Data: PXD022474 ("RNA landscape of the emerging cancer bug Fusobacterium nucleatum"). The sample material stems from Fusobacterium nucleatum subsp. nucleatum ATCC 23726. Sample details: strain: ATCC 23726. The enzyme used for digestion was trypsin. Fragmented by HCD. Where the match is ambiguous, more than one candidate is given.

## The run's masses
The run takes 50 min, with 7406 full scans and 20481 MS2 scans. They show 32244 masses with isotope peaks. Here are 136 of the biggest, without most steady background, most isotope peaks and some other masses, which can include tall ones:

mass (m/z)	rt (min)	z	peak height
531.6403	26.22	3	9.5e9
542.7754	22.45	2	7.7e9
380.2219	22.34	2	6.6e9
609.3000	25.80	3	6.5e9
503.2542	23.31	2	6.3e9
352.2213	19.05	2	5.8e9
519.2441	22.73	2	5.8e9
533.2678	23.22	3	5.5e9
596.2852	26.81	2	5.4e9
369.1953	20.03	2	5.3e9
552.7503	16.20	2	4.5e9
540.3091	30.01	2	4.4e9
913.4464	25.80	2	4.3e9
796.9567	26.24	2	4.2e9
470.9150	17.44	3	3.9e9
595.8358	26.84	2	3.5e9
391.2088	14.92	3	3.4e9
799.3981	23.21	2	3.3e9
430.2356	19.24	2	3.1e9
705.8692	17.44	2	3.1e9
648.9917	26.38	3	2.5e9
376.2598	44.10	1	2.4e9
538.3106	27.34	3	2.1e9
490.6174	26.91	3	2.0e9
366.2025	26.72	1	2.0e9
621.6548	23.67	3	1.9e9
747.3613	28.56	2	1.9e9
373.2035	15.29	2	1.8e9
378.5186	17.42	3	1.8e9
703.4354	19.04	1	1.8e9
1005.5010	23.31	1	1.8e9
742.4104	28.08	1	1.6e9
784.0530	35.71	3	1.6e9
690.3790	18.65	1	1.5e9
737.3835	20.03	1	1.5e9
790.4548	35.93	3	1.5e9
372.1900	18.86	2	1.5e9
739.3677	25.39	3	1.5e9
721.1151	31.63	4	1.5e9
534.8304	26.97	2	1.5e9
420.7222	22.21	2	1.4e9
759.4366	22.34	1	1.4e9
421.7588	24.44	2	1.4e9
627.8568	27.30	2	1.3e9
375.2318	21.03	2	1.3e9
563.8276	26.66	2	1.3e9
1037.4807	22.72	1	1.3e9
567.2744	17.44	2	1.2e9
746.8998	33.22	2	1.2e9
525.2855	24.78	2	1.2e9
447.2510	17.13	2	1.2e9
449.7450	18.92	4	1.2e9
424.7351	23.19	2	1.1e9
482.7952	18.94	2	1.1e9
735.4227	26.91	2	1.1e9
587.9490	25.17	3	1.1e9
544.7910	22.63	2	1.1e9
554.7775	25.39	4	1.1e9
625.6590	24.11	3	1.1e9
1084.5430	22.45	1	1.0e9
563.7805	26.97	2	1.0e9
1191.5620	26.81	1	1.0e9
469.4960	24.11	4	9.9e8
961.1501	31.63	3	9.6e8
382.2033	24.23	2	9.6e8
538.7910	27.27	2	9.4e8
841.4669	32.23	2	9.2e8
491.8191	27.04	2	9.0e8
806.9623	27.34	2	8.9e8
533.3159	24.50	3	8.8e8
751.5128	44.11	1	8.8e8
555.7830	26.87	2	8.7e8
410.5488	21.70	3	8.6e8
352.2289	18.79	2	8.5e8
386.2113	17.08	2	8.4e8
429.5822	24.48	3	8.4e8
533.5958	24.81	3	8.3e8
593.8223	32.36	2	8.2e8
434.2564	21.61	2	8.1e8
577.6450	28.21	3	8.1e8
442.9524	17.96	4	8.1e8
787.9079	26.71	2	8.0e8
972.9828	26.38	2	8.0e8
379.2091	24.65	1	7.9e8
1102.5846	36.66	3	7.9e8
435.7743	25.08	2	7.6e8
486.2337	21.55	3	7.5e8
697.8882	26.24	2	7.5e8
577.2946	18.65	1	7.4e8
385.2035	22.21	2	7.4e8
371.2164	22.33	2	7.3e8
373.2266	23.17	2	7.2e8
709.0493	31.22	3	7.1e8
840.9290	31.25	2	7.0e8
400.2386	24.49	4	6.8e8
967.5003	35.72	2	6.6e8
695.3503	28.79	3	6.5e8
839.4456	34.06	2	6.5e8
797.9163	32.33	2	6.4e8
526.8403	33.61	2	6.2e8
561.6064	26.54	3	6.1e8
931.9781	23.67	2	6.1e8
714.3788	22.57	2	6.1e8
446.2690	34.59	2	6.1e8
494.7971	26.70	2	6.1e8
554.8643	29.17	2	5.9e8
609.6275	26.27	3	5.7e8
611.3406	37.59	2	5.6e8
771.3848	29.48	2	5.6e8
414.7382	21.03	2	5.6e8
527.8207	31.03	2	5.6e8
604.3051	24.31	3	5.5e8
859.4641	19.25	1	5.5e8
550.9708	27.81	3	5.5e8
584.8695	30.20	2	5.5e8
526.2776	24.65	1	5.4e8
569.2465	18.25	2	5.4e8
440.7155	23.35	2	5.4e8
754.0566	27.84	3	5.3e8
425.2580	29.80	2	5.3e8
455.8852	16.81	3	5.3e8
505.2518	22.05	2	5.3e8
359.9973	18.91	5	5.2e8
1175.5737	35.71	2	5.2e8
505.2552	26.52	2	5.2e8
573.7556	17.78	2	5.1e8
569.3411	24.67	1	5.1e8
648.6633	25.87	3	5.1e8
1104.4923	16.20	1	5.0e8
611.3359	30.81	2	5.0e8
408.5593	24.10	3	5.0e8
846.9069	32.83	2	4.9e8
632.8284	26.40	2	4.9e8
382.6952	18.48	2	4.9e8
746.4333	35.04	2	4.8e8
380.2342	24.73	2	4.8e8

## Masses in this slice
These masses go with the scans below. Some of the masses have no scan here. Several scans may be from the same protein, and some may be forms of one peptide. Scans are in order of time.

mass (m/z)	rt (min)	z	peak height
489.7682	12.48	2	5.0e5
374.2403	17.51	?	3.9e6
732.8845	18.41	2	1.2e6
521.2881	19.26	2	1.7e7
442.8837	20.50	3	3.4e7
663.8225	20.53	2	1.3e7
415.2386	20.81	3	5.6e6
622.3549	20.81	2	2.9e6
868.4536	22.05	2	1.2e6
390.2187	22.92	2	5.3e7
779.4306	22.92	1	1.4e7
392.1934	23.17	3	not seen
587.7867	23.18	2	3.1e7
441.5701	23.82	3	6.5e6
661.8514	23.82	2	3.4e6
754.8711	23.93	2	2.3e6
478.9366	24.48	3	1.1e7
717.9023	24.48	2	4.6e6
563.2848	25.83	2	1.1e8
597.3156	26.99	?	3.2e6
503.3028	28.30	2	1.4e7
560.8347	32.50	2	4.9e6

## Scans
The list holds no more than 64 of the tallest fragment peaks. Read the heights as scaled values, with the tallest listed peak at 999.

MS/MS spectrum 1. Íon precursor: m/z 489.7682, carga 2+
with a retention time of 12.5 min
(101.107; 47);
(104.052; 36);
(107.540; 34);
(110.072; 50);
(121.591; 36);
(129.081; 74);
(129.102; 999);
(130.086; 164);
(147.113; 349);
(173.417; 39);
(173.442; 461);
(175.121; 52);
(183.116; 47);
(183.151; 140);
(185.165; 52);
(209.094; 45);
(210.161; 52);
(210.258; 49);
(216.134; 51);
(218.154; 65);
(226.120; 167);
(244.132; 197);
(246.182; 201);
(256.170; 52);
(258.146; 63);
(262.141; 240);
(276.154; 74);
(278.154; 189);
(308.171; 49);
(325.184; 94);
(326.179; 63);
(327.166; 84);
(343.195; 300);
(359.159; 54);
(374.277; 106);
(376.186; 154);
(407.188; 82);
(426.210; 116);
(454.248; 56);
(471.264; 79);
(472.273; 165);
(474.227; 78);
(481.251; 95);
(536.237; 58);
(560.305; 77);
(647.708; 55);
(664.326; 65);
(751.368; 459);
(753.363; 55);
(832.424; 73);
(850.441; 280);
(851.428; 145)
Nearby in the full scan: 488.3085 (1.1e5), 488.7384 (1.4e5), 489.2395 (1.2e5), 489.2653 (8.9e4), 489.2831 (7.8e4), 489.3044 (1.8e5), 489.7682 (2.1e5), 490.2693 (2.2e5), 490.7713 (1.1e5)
Peaks accounted for: 147.113 = y1 +K; 278.154 = y2 +M; 536.237 = y4 +EE; 664.326 = y5 +K; 751.368 = y6 +S; 376.186 = y6^2+; 850.441 = y7 +V; 832.424 = b7; 129.102 = y1-18; 130.086 = y1-17; 210.161 = b2-18; 101.107 = a1; 481.251 = precursor-17^2+; 104.052 = immonium M
Rank 1: KVSKEEMK (probable, 95%)

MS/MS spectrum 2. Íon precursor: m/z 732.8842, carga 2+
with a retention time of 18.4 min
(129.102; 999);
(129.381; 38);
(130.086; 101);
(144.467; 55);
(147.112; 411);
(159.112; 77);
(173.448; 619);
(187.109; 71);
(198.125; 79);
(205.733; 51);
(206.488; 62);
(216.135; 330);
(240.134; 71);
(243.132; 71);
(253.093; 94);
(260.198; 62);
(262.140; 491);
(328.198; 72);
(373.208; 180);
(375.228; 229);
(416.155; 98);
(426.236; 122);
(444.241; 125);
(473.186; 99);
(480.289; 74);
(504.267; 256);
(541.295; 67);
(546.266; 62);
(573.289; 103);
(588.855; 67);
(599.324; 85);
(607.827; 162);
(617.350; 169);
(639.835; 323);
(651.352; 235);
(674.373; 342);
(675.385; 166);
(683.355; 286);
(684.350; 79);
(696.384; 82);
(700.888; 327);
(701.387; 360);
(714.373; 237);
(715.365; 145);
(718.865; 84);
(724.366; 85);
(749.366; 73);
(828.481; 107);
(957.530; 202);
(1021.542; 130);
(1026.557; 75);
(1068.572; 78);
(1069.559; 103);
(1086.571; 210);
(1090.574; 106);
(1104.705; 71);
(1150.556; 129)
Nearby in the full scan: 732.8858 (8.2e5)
Peaks accounted for: 147.112 = y1 +K; 262.140 = y2 +D; 375.228 = y3 +I; 504.267 = y4 +E; 617.350 = y5 +I; 1021.542 = y8 +EM[+15.9949]K; 1150.556 = y9 +E; 639.835 = y10^2+ +K; 683.355 = y11^2+ +S; 187.109 = b2 +VS; 444.241 = b4 +KE; 573.289 = b5 +E; 129.102 = y1-18; 130.086 = y1-17; 828.481 = y7-64; 957.530 = y8-64; 1086.571 = y9-64; 651.352 = y11-64^2+; 426.236 = b4-18; 159.112 = a2; 700.888 = precursor-64^2+; 724.366 = precursor-17^2+; 701.387 = precursor-64^2+ isotope
Rank 1: VSKEEM[+15.9949]KIEIDK (secure, 99%)

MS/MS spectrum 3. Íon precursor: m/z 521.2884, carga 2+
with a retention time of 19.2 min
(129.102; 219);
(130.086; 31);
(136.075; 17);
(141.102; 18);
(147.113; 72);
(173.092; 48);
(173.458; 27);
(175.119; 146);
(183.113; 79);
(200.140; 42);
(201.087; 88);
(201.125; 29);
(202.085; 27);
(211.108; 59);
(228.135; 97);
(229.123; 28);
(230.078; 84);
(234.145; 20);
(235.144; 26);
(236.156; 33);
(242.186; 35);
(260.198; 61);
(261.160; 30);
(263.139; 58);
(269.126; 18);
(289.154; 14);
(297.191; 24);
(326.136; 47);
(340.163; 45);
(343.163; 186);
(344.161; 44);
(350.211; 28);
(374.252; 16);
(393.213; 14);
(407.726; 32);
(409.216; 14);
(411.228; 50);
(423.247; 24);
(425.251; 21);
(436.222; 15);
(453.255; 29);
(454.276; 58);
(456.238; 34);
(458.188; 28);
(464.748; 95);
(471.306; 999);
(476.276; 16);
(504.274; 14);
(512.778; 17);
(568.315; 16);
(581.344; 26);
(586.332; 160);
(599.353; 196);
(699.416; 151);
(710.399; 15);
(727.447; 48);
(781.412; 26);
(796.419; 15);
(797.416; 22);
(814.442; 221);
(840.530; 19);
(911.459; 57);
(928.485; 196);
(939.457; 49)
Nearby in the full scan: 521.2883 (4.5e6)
Peaks accounted for: 175.119 = y1 +R; 374.252 = y3 +AK; 471.306 = y4 +P; 236.156 = y4^2+; 586.332 = y5 +D; 699.416 = y6 +L; 350.211 = y6^2+; 814.442 = y7 +D; 407.726 = y7^2+; 928.485 = y8 +N; 464.748 = y8^2+; 228.135 = b2 +IN; 343.163 = b3 +D; 454.276 = y4-17; 568.315 = y5-18; 797.416 = y7-17; 911.459 = y8-17; 211.108 = b2-17; 326.136 = b3-17; 200.140 = a2; 512.778 = precursor-17^2+; 202.085 = ND-28 internal; 230.078 = ND internal; 297.191 = PAK internal; 458.188 = NDLD internal
Rank 1: INDLDPAKR (secure, 99%)

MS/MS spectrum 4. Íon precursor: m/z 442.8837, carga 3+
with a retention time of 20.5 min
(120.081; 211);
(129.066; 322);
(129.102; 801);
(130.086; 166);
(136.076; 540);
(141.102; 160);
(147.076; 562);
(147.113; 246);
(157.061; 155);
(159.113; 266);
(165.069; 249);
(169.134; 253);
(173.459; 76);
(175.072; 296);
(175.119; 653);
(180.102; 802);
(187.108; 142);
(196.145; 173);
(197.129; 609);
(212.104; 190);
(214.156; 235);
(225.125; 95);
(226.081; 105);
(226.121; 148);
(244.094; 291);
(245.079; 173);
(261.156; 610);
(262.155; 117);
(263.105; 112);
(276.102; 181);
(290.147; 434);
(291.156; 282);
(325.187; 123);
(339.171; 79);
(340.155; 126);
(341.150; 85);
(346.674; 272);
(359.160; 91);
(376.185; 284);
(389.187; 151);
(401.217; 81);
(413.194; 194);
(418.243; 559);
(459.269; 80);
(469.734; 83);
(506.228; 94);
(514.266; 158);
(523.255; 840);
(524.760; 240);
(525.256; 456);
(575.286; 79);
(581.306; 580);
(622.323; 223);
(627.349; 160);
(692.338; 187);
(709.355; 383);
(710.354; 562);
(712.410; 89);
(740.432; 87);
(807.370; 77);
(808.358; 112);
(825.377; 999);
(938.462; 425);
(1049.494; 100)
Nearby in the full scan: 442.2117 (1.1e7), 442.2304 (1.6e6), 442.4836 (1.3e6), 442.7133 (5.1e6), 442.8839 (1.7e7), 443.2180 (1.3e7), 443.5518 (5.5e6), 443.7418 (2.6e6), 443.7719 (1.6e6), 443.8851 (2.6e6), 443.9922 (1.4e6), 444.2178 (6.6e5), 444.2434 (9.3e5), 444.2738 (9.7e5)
Peaks accounted for: 175.119 = y1 +R; 290.147 = y2 +D; 418.243 = y3 +K; 581.306 = y4 +Y; 291.156 = y4^2+; 710.354 = y5 +E; 825.377 = y6 +D; 413.194 = y6^2+; 938.462 = y7 +I; 469.734 = y7^2+; 389.187 = b3 +LM[+15.9949]Q; 401.217 = y3-17; 692.338 = y5-18; 346.674 = y5-18^2+; 807.370 = y6-18; 808.358 = y6-17; 1049.494 = y8-17; 524.760 = y8-18^2+; 525.256 = y8-17^2+; 197.129 = b2-64; 325.187 = b3-64; 136.076 = immonium Y
Rank 1: LM[+15.9949]QIDEYKDR (secure, 99%)

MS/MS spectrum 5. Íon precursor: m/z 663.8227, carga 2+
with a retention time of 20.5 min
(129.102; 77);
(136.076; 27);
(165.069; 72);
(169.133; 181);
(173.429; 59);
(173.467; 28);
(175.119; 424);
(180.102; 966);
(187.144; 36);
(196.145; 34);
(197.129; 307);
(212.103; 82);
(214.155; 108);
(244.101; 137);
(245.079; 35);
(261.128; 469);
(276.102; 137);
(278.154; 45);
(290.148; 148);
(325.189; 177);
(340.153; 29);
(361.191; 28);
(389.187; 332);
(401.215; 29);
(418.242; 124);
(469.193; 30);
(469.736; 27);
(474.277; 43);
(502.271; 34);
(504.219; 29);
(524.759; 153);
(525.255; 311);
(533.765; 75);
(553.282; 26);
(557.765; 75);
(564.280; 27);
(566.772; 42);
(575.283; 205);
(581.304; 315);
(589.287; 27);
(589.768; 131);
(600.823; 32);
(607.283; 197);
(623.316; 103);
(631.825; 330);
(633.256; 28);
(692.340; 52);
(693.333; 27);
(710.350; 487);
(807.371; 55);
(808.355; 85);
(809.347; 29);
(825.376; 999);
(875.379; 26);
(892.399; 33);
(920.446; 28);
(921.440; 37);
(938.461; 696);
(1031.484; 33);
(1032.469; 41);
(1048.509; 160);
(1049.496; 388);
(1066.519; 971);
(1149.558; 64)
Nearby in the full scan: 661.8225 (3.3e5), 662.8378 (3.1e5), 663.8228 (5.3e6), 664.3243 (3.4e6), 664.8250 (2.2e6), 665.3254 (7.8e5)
The same neutral mass as scan 4, in a different charge state and at about the same time. The peaks in common include scan 4's y1, y2, y3, y4, y5, y6, y7 and y7^2+.
Peaks accounted for: 175.119 = y1 +R; 290.148 = y2 +D; 418.242 = y3 +K; 581.304 = y4 +Y; 710.350 = y5 +E; 825.376 = y6 +D; 938.461 = y7 +I; 469.736 = y7^2+; 1066.519 = y8 +Q; 533.765 = y8^2+; 607.283 = y9^2+ +M[+15.9949]; 261.128 = b2 +LM[+15.9949]; 389.187 = b3 +Q; 502.271 = b4 +I; 401.215 = y3-17; 564.280 = y4-17; 692.340 = y5-18; 807.371 = y6-18; 808.355 = y6-17; 920.446 = y7-18; 921.440 = y7-17; 1048.509 = y8-18; 1049.496 = y8-17; 524.759 = y8-18^2+; 525.255 = y8-17^2+; 1149.558 = y9-64; 575.283 = y9-64^2+; 197.129 = b2-64; 325.189 = b3-64; 361.191 = a3; 474.277 = a4; 631.825 = precursor-64^2+; 245.079 = DE internal; 276.102 = M[+15.9949]Q internal; 136.076 = immonium Y
Rank 1: LM[+15.9949]QIDEYKDR (secure, 99%)

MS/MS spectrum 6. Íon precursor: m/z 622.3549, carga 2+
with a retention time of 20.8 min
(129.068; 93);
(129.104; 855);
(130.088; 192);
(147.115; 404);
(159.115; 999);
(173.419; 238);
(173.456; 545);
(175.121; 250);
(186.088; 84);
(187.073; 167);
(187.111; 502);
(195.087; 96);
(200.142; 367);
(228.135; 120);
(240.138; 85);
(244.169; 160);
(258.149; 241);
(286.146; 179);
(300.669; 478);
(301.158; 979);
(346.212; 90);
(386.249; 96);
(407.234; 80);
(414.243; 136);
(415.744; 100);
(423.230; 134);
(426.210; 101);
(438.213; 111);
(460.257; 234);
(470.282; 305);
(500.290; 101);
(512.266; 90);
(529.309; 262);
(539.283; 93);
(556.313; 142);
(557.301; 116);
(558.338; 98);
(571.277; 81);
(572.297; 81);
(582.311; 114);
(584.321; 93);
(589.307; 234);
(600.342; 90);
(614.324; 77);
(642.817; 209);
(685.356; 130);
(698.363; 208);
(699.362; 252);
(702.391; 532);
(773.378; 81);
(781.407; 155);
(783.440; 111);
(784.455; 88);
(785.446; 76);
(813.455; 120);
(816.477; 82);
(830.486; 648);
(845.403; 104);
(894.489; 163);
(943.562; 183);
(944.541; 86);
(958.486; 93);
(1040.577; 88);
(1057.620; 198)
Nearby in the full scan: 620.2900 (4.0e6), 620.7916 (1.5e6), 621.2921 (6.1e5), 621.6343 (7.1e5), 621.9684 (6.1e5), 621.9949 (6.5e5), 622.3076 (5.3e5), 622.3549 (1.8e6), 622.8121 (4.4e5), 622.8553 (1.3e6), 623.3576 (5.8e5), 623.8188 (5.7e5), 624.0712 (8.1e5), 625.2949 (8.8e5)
Peaks accounted for: 147.115 = y1 +K; 346.212 = y3 +AQ; 460.257 = y4 +N; 589.307 = y5 +E; 702.391 = y6 +I; 830.486 = y7 +K; 415.744 = y7^2+; 943.562 = y8 +I; 1057.620 = y9 +N; 529.309 = y9^2+; 187.111 = b2 +SV; 301.158 = b3 +N; 414.243 = b4 +I; 784.455 = b7 +KIE; 129.104 = y1-18; 130.088 = y1-17; 258.149 = y2-17; 286.146 = y5-18^2+; 685.356 = y6-17; 813.455 = y7-17; 407.234 = y7-17^2+; 1040.577 = y9-17; 159.115 = a2
Rank 1: SVNIKIENAQK (secure, 99%)

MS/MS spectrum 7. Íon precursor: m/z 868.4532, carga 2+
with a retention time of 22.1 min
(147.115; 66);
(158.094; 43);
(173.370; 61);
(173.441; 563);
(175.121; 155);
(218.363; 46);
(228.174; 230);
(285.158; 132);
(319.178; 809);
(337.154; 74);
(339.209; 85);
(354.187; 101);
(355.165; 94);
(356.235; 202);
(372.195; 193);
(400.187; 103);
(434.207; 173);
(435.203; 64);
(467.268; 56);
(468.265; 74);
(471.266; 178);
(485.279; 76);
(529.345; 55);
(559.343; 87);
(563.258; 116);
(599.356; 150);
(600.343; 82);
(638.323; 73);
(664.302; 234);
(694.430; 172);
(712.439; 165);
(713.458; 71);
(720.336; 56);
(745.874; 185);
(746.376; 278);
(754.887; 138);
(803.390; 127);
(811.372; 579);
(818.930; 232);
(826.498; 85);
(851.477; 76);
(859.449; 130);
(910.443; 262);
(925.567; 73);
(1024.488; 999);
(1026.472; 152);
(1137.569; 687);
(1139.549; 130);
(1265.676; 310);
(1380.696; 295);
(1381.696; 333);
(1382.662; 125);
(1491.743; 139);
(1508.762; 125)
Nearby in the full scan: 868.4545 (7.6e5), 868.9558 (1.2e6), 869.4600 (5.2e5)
Peaks accounted for: 175.121 = y1 +R; 319.178 = y3 +GS; 434.207 = y4 +D; 563.258 = y5 +E; 664.302 = y6 +T; 811.372 = y7 +F; 910.443 = y8 +V; 1024.488 = y9 +N; 1137.569 = y10 +I; 1265.676 = y11 +K; 1380.696 = y12 +D; 1508.762 = y13 +Q; 754.887 = y13^2+; 818.930 = y14^2+ +K; 228.174 = b2 +VK; 356.235 = b3 +Q; 471.266 = b4 +D; 599.356 = b5 +K; 712.439 = b6 +I; 826.498 = b7 +N; 925.567 = b8 +V; 158.094 = y1-17; 1491.743 = y13-17; 745.874 = y13-18^2+; 746.376 = y13-17^2+; 339.209 = b3-17; 694.430 = b6-18; 372.195 = KQD internal; 485.279 = QDKI internal; 1381.696 = y12 isotope
Rank 1: VKQDKINVFTEDGSR (secure, 99%)

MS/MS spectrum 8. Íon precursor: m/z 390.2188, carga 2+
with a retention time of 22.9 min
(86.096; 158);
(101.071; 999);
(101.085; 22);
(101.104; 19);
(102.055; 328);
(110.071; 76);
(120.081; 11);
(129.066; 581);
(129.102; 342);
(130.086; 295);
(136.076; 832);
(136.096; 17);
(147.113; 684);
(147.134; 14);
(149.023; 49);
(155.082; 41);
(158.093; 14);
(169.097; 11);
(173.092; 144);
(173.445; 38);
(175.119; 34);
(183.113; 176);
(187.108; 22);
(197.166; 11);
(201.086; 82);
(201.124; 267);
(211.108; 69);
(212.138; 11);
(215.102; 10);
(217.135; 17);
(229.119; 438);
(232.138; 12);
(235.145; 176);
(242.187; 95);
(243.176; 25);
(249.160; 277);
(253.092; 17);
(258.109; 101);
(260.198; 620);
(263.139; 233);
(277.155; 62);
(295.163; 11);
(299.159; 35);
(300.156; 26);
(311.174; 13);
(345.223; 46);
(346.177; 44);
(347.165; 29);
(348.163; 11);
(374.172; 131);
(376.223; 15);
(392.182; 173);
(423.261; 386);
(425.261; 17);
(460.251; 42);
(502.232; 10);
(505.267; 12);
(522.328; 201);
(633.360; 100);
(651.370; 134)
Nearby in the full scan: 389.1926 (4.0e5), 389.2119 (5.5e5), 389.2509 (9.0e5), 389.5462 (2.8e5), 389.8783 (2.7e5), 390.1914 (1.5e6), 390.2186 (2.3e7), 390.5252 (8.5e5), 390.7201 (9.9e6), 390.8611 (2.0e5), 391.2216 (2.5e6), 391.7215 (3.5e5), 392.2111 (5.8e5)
Peaks accounted for: 147.113 = y1 +K; 260.198 = y2 +L; 423.261 = y3 +Y; 522.328 = y4 +V; 651.370 = y5 +E; 129.066 = b2 +GA; 258.109 = b3 +E; 129.102 = y1-18; 130.086 = y1-17; 242.187 = y2-18; 633.360 = y5-18; 502.232 = b5-18; 101.071 = a2; 173.092 = AE-28 internal; 201.086 = AE internal; 201.124 = EV-28 internal; 211.108 = EV-18 internal; 229.119 = EV internal; 235.145 = VY-28 internal; 249.160 = YL-28 internal; 263.139 = VY internal; 277.155 = YL internal; 300.156 = AEV internal; 374.172 = EVY-18 internal; 376.223 = VYL internal; 392.182 = EVY internal; 505.267 = EVYL internal; 86.096 = immonium L/I; 102.055 = immonium E; 136.076 = immonium Y
Rank 1: GAEVYLK (secure, 99%)

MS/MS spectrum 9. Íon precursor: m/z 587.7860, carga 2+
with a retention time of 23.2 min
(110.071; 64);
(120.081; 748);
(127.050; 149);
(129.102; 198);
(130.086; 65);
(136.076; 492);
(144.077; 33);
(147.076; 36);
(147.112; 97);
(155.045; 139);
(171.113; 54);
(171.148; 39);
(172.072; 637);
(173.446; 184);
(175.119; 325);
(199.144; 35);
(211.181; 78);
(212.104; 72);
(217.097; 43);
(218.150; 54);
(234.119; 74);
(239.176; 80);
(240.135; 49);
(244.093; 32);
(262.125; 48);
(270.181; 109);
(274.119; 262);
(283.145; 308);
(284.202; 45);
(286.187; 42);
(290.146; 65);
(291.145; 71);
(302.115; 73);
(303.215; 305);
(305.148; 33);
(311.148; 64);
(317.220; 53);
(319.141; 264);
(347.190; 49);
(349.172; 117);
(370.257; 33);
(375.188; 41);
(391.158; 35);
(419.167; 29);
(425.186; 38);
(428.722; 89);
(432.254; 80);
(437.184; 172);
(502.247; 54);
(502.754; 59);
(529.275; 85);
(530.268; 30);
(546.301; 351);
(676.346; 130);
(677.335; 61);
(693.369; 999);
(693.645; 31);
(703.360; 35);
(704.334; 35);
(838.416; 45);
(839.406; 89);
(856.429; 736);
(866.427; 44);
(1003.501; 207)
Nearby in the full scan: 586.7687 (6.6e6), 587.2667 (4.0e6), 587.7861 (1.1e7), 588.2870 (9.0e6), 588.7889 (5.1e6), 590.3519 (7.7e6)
Peaks accounted for: 175.119 = y1 +R; 303.215 = y2 +K; 432.254 = y3 +E; 546.301 = y4 +N; 693.369 = y5 +F; 347.190 = y5^2+; 856.429 = y6 +Y; 428.722 = y6^2+; 1003.501 = y7 +F; 172.072 = b2 +GN; 319.141 = b3 +F; 286.187 = y2-17; 529.275 = y4-17; 676.346 = y5-17; 838.416 = y6-18; 839.406 = y6-17; 155.045 = b2-17; 302.115 = b3-17; 144.077 = a2; 291.145 = a3; 244.093 = NE internal; 425.186 = NFY internal; 120.081 = immonium F; 136.076 = immonium Y
Rank 1: GNFYFNEKR (secure, 99%)

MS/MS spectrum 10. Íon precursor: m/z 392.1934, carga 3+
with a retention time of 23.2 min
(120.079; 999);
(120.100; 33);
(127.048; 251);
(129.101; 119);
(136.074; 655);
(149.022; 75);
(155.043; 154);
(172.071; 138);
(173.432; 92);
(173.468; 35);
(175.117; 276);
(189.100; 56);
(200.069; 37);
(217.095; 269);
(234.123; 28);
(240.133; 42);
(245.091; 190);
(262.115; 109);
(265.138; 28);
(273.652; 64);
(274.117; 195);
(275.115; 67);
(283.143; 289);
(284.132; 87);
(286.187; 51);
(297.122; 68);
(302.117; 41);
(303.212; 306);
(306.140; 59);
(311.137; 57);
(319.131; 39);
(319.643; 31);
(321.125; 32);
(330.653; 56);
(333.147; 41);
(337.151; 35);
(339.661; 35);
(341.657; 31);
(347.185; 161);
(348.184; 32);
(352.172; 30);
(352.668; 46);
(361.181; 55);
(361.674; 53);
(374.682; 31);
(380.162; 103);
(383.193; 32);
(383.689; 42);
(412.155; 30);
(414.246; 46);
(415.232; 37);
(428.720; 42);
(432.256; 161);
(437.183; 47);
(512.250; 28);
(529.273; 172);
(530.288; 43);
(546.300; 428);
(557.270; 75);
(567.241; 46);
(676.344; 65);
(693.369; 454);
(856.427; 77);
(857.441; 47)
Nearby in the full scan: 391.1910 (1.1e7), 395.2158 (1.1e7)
The same neutral mass as scan 9, at another charge and at about the same time. Recurring here: that scan's y1, y2, y3, y4, y5, y5^2+, y6 and y6^2+.
Peaks accounted for: 175.117 = y1 +R; 303.212 = y2 +K; 432.256 = y3 +E; 546.300 = y4 +N; 273.652 = y4^2+; 693.369 = y5 +F; 347.185 = y5^2+; 856.427 = y6 +Y; 428.720 = y6^2+; 172.071 = b2 +GN; 286.187 = y2-17; 414.246 = y3-18; 415.232 = y3-17; 529.273 = y4-17; 265.138 = y4-17^2+; 676.344 = y5-17; 155.043 = b2-17; 302.117 = b3-17; 234.123 = NF-28 internal; 262.115 = NF internal; 283.143 = FY-28 internal; 311.137 = FY internal; 120.079 = immonium F; 136.074 = immonium Y
Rank 1: GNFYFNEKR (secure, 99%)

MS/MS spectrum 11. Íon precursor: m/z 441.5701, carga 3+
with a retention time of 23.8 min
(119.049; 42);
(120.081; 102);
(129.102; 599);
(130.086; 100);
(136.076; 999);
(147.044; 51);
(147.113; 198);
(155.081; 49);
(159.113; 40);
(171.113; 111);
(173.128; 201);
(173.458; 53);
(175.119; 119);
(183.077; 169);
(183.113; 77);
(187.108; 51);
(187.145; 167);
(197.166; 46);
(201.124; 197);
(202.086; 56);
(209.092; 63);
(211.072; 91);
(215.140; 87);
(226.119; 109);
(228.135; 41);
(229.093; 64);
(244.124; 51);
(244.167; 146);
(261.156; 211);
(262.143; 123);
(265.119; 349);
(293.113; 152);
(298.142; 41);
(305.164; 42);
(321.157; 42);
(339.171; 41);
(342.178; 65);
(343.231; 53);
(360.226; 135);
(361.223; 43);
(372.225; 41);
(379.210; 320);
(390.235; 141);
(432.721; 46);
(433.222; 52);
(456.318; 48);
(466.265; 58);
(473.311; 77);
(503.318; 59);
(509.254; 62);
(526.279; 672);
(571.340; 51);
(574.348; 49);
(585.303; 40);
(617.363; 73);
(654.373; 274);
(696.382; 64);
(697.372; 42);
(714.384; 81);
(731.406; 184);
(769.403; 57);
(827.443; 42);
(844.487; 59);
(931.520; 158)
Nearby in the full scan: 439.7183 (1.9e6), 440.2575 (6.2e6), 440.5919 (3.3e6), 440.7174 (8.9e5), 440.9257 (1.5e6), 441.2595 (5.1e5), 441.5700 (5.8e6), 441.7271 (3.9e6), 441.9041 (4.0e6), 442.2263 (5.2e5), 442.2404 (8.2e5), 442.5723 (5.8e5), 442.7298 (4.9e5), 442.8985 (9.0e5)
Peaks accounted for: 147.113 = y1 +K; 262.143 = y2 +D; 390.235 = y3 +K; 503.318 = y4 +I; 617.363 = y5 +N; 731.406 = y6 +N; 844.487 = y7 +L; 931.520 = y8 +S; 466.265 = y8^2+; 293.113 = b2 +YE; 129.102 = y1-18; 130.086 = y1-17; 372.225 = y3-18; 187.108 = y3-17^2+; 714.384 = y6-17; 265.119 = a2; 342.178 = LNN internal; 136.076 = immonium Y
Rank 1: YEVSLNNIKDK (secure, 99%)
Apparently also in the isolation window: KITIDSSTLVNK/3 at m/z 440.26, with 261.156 = y2; 343.231 = b3; 360.226 = y3; 456.318 = b4; 473.311 = y4

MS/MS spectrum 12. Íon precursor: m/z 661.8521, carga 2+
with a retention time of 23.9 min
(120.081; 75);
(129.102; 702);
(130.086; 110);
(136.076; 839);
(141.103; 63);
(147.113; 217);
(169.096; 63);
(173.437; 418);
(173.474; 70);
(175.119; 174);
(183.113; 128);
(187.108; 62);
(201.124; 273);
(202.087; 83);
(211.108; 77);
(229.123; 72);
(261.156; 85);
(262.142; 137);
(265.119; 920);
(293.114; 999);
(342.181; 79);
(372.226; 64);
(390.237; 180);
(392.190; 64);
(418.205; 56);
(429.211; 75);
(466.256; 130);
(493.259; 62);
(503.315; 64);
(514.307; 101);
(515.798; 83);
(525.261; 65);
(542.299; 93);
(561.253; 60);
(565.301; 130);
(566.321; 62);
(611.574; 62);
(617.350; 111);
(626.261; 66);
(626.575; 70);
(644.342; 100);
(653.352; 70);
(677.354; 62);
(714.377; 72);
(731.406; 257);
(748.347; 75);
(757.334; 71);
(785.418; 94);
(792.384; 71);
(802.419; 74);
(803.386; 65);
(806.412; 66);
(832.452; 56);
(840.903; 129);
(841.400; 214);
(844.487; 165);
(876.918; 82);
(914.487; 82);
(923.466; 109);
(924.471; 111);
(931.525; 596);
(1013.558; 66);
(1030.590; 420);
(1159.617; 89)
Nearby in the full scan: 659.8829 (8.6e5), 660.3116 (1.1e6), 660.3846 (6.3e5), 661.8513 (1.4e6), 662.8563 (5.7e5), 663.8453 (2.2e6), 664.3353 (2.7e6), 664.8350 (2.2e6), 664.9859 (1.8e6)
Same neutral mass as scan 11, in a different charge state and at about the same time. Shared peaks include scan 11's y2, y3, y4, y5, y6, y7, y8 and y8^2+.
Peaks accounted for: 147.113 = y1 +K; 262.142 = y2 +D; 390.237 = y3 +K; 503.315 = y4 +I; 617.350 = y5 +N; 731.406 = y6 +N; 844.487 = y7 +L; 931.525 = y8 +S; 466.256 = y8^2+; 1030.590 = y9 +V; 515.798 = y9^2+; 1159.617 = y10 +E; 293.114 = b2 +YE; 129.102 = y1-18; 130.086 = y1-17; 372.226 = y3-18; 714.377 = y6-17; 914.487 = y8-17; 1013.558 = y9-17; 265.119 = a2; 169.096 = VS-18 internal; 183.113 = SL-18 internal; 187.108 = VS internal; 201.124 = SL internal; 429.211 = SLNN internal; 136.076 = immonium Y
Rank 1: YEVSLNNIKDK (secure, 99%)

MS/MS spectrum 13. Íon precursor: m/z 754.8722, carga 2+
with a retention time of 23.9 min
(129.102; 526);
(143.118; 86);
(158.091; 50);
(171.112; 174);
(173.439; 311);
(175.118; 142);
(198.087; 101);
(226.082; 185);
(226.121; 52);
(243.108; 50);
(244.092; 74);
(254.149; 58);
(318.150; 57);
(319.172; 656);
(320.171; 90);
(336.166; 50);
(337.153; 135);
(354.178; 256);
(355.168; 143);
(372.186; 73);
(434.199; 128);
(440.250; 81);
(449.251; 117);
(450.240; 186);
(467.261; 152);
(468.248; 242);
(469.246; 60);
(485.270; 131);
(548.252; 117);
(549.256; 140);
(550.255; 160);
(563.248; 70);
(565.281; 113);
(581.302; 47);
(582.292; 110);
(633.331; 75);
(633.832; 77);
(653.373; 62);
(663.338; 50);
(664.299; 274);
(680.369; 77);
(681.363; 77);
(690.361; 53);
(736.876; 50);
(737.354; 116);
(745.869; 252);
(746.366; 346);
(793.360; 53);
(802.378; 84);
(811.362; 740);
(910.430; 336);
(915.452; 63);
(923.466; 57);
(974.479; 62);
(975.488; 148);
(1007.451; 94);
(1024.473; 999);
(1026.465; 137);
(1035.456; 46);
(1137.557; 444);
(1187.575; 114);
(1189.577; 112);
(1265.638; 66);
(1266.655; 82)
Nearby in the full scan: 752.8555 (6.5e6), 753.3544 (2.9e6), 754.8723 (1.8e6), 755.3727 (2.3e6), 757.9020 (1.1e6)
Relative to scan 7, this peptide measures about 227.16 Da lighter. Shared peaks include scan 7's y3, y4, y5, y6, y7, y8, y9 and y10. Moved by the same mass: scan 7's b5 to 372.186 (b3 here), b6 to 485.270 (b4 here).
Peaks accounted for: 175.118 = y1 +R; 319.172 = y3 +GS; 434.199 = y4 +D; 563.248 = y5 +E; 664.299 = y6 +T; 811.362 = y7 +F; 910.430 = y8 +V; 1024.473 = y9 +N; 1137.557 = y10 +I; 1265.638 = y11 +K; 633.331 = y11^2+; 244.092 = b2 +QD; 372.186 = b3 +K; 485.270 = b4 +I; 158.091 = y1-17; 793.360 = y7-18; 1007.451 = y9-17; 226.082 = b2-18; 354.178 = b3-18; 355.168 = b3-17; 467.261 = b4-18; 468.248 = b4-17; 581.302 = b5-18; 582.292 = b5-17; 680.369 = b6-18; 681.363 = b6-17; 745.869 = precursor-18^2+; 746.366 = precursor-17^2+; 633.832 = y11^2+ isotope
Rank 1: QDKINVFTEDGSR (secure, 99%)

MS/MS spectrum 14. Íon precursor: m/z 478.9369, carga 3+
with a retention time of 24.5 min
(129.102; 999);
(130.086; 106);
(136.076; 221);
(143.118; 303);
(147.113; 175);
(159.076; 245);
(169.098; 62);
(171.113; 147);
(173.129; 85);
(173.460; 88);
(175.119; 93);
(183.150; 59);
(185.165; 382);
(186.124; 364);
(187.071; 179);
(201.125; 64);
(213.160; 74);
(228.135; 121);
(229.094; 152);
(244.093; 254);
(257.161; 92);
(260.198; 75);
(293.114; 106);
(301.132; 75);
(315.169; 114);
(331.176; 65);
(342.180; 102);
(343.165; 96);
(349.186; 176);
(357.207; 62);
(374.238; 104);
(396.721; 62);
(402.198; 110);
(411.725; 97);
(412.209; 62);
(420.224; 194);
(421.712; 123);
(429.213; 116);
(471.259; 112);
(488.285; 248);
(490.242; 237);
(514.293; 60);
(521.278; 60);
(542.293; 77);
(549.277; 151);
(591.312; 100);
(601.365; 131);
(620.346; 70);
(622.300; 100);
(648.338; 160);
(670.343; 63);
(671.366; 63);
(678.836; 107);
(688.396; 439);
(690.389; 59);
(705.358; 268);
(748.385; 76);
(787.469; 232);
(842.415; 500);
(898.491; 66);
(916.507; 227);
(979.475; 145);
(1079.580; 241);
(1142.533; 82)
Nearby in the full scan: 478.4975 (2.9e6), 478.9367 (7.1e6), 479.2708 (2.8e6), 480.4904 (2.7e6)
Peaks accounted for: 147.113 = y1 +K; 260.198 = y2 +I; 374.238 = y3 +N; 488.285 = y4 +N; 601.365 = y5 +L; 688.396 = y6 +S; 787.469 = y7 +V; 916.507 = y8 +E; 1079.580 = y9 +Y; 171.113 = b2 +VA; 228.135 = b3 +G; 648.338 = b6 +KYE; 129.102 = y1-18; 130.086 = y1-17; 357.207 = y3-17; 471.259 = y4-17; 671.366 = y6-17; 898.491 = y8-18; 143.118 = a2; 257.161 = AGK internal; 315.169 = SLN internal; 342.180 = LNN internal; 349.186 = GKY internal; 420.224 = AGKY internal; 429.213 = SLNN internal; 136.076 = immonium Y
Rank 1: VAGKYEVSLNNIK (secure, 99%)

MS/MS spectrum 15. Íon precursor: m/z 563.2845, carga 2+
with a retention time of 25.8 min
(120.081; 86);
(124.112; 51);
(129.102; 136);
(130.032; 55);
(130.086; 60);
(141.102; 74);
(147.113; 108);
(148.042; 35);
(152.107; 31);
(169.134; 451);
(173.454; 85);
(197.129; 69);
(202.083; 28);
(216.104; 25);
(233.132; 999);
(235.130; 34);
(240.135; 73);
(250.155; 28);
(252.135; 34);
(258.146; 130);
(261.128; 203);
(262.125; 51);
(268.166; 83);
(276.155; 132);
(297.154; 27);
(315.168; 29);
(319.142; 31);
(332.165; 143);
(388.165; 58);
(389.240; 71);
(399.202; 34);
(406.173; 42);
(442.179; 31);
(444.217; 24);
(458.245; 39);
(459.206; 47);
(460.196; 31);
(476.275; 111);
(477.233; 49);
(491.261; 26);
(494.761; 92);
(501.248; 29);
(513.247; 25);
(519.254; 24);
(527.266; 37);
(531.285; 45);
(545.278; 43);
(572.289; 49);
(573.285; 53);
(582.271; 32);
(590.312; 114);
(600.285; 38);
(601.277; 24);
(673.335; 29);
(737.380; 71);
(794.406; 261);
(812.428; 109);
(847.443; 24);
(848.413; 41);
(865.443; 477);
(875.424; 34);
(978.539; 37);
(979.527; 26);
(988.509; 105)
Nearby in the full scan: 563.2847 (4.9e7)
Peaks accounted for: 147.113 = y1 +K; 276.155 = y2 +E; 389.240 = y3 +I; 476.275 = y4 +S; 590.312 = y5 +N; 737.380 = y6 +F; 794.406 = y7 +G; 865.443 = y8 +A; 978.539 = y9 +I; 261.128 = b2 +M[+15.9949]I; 332.165 = b3 +A; 129.102 = y1-18; 130.086 = y1-17; 258.146 = y2-18; 573.285 = y5-17; 847.443 = y8-18; 848.413 = y8-17; 197.129 = b2-64; 268.166 = b3-64; 673.335 = b7-64; 233.132 = a2; 531.285 = precursor-64^2+; 202.083 = NS internal; 297.154 = NSI-18 internal; 315.168 = NSI internal; 319.142 = GFN internal; 406.173 = GFNS internal; 120.081 = immonium F
Rank 1: M[+15.9949]IAGFNSIEK (secure, 99%)

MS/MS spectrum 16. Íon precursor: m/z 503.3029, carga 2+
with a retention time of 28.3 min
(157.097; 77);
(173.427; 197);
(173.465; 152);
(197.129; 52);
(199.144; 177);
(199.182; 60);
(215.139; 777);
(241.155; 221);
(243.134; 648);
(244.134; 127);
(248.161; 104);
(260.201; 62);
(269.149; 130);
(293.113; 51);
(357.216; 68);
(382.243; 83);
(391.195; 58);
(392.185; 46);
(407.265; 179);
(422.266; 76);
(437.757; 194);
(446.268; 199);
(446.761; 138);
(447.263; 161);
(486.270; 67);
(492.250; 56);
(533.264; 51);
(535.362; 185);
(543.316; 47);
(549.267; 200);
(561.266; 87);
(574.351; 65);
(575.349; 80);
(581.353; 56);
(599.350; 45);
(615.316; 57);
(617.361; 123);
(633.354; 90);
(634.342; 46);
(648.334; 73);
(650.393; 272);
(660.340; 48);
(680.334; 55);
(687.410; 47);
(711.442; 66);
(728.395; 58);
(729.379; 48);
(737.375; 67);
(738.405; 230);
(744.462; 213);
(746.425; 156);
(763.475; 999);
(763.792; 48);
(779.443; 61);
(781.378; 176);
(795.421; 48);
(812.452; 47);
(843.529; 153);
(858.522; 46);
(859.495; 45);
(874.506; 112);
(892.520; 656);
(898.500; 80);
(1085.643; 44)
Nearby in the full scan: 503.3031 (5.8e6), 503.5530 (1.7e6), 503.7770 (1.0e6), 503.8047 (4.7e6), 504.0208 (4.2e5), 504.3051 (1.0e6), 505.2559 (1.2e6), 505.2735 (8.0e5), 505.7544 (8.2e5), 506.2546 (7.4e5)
Peaks accounted for: 260.201 = y2 +LK; 407.265 = y3 +F; 535.362 = y4 +K; 650.393 = y5 +D; 763.475 = y6 +I; 382.243 = y6^2+; 892.520 = y7 +E; 446.761 = y7^2+; 243.134 = b2 +IE; 599.350 = b5 +IDK; 859.495 = b7 +FL; 633.354 = y5-17; 874.506 = y7-18; 437.757 = y7-18^2+; 728.395 = b6-18; 729.379 = b6-17; 215.139 = a2; 357.216 = IDK internal
Rank 1: IEIDKFLK (secure, 99%)

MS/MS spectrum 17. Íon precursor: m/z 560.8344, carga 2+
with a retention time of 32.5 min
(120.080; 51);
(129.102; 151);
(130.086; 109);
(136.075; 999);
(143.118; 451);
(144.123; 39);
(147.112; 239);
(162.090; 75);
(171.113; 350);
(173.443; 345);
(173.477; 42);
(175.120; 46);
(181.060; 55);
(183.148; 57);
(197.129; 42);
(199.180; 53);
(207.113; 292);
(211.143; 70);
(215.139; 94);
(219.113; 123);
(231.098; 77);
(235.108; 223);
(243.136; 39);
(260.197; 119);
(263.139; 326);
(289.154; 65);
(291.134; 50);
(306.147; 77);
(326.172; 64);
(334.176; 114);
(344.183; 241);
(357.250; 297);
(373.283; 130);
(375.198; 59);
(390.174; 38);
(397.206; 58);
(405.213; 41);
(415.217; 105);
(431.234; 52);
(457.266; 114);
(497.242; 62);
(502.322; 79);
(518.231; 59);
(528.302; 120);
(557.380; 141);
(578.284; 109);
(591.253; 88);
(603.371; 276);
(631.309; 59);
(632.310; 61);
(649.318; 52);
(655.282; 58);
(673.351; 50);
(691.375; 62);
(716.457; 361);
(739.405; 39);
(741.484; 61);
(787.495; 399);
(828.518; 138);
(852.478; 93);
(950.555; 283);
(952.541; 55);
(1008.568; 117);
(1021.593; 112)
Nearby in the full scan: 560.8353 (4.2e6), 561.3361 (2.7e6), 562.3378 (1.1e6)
Peaks accounted for: 147.112 = y1 +K; 260.197 = y2 +I; 373.283 = y3 +L; 502.322 = y4 +E; 603.371 = y5 +T; 716.457 = y6 +I; 787.495 = y7 +A; 950.555 = y8 +Y; 1021.593 = y9 +A; 171.113 = b2 +VA; 334.176 = b3 +Y; 405.213 = b4 +A; 129.102 = y1-18; 130.086 = y1-17; 143.118 = a2; 197.129 = IT-18 internal; 207.113 = AY-28 internal; 215.139 = IT internal; 231.098 = TE internal; 235.108 = AY internal; 243.136 = EL internal; 306.147 = AYA internal; 326.172 = ITE-18 internal; 344.183 = ITE internal; 415.217 = AITE internal; 457.266 = ITEL internal; 136.075 = immonium Y; 144.123 = a2 isotope
Rank 1: VAYAITELIK (secure, 99%)

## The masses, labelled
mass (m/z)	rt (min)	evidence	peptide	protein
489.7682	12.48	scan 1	KVSKEEMK	fbpC
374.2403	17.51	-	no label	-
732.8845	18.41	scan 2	VSKEEM[+15.9949]KIEIDK	fbpC
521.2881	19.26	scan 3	INDLDPAKR	fbpC
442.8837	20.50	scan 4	LM[+15.9949]QIDEYKDR	fbpC
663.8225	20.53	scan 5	LM[+15.9949]QIDEYKDR	fbpC
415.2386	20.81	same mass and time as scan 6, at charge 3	SVNIKIENAQK	fbpC
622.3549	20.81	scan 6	SVNIKIENAQK	fbpC
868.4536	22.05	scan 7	VKQDKINVFTEDGSR	fbpC
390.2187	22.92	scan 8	GAEVYLK	fbpC
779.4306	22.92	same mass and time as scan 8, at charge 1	GAEVYLK	fbpC
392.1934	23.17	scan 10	GNFYFNEKR	fbpC
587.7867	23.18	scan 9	GNFYFNEKR	fbpC
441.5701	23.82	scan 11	YEVSLNNIKDK	fbpC
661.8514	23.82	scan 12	YEVSLNNIKDK	fbpC
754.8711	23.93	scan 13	QDKINVFTEDGSR	fbpC
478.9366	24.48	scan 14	VAGKYEVSLNNIK	fbpC
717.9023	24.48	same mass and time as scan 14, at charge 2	VAGKYEVSLNNIK	fbpC
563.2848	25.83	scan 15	M[+15.9949]IAGFNSIEK	fbpC
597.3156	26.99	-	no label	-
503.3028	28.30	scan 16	IEIDKFLK	fbpC
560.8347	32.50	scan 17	VAYAITELIK	Succinylglutamate desuccinylase/aspartoacylase family protein (D5REH8)

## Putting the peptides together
- Scans 1, 2, 3, 4, 5, 6, 7, 8, 9, 10, 11, 12, 13, 14, 15 and 16: 13 peptides of Fe(3+) ions import ATP-binding protein FbpC (fbpC, Q8RGC8). These scans cover residues 2-12, 49-76, 105-130, 252-266 and 333-354 of its 371 residues.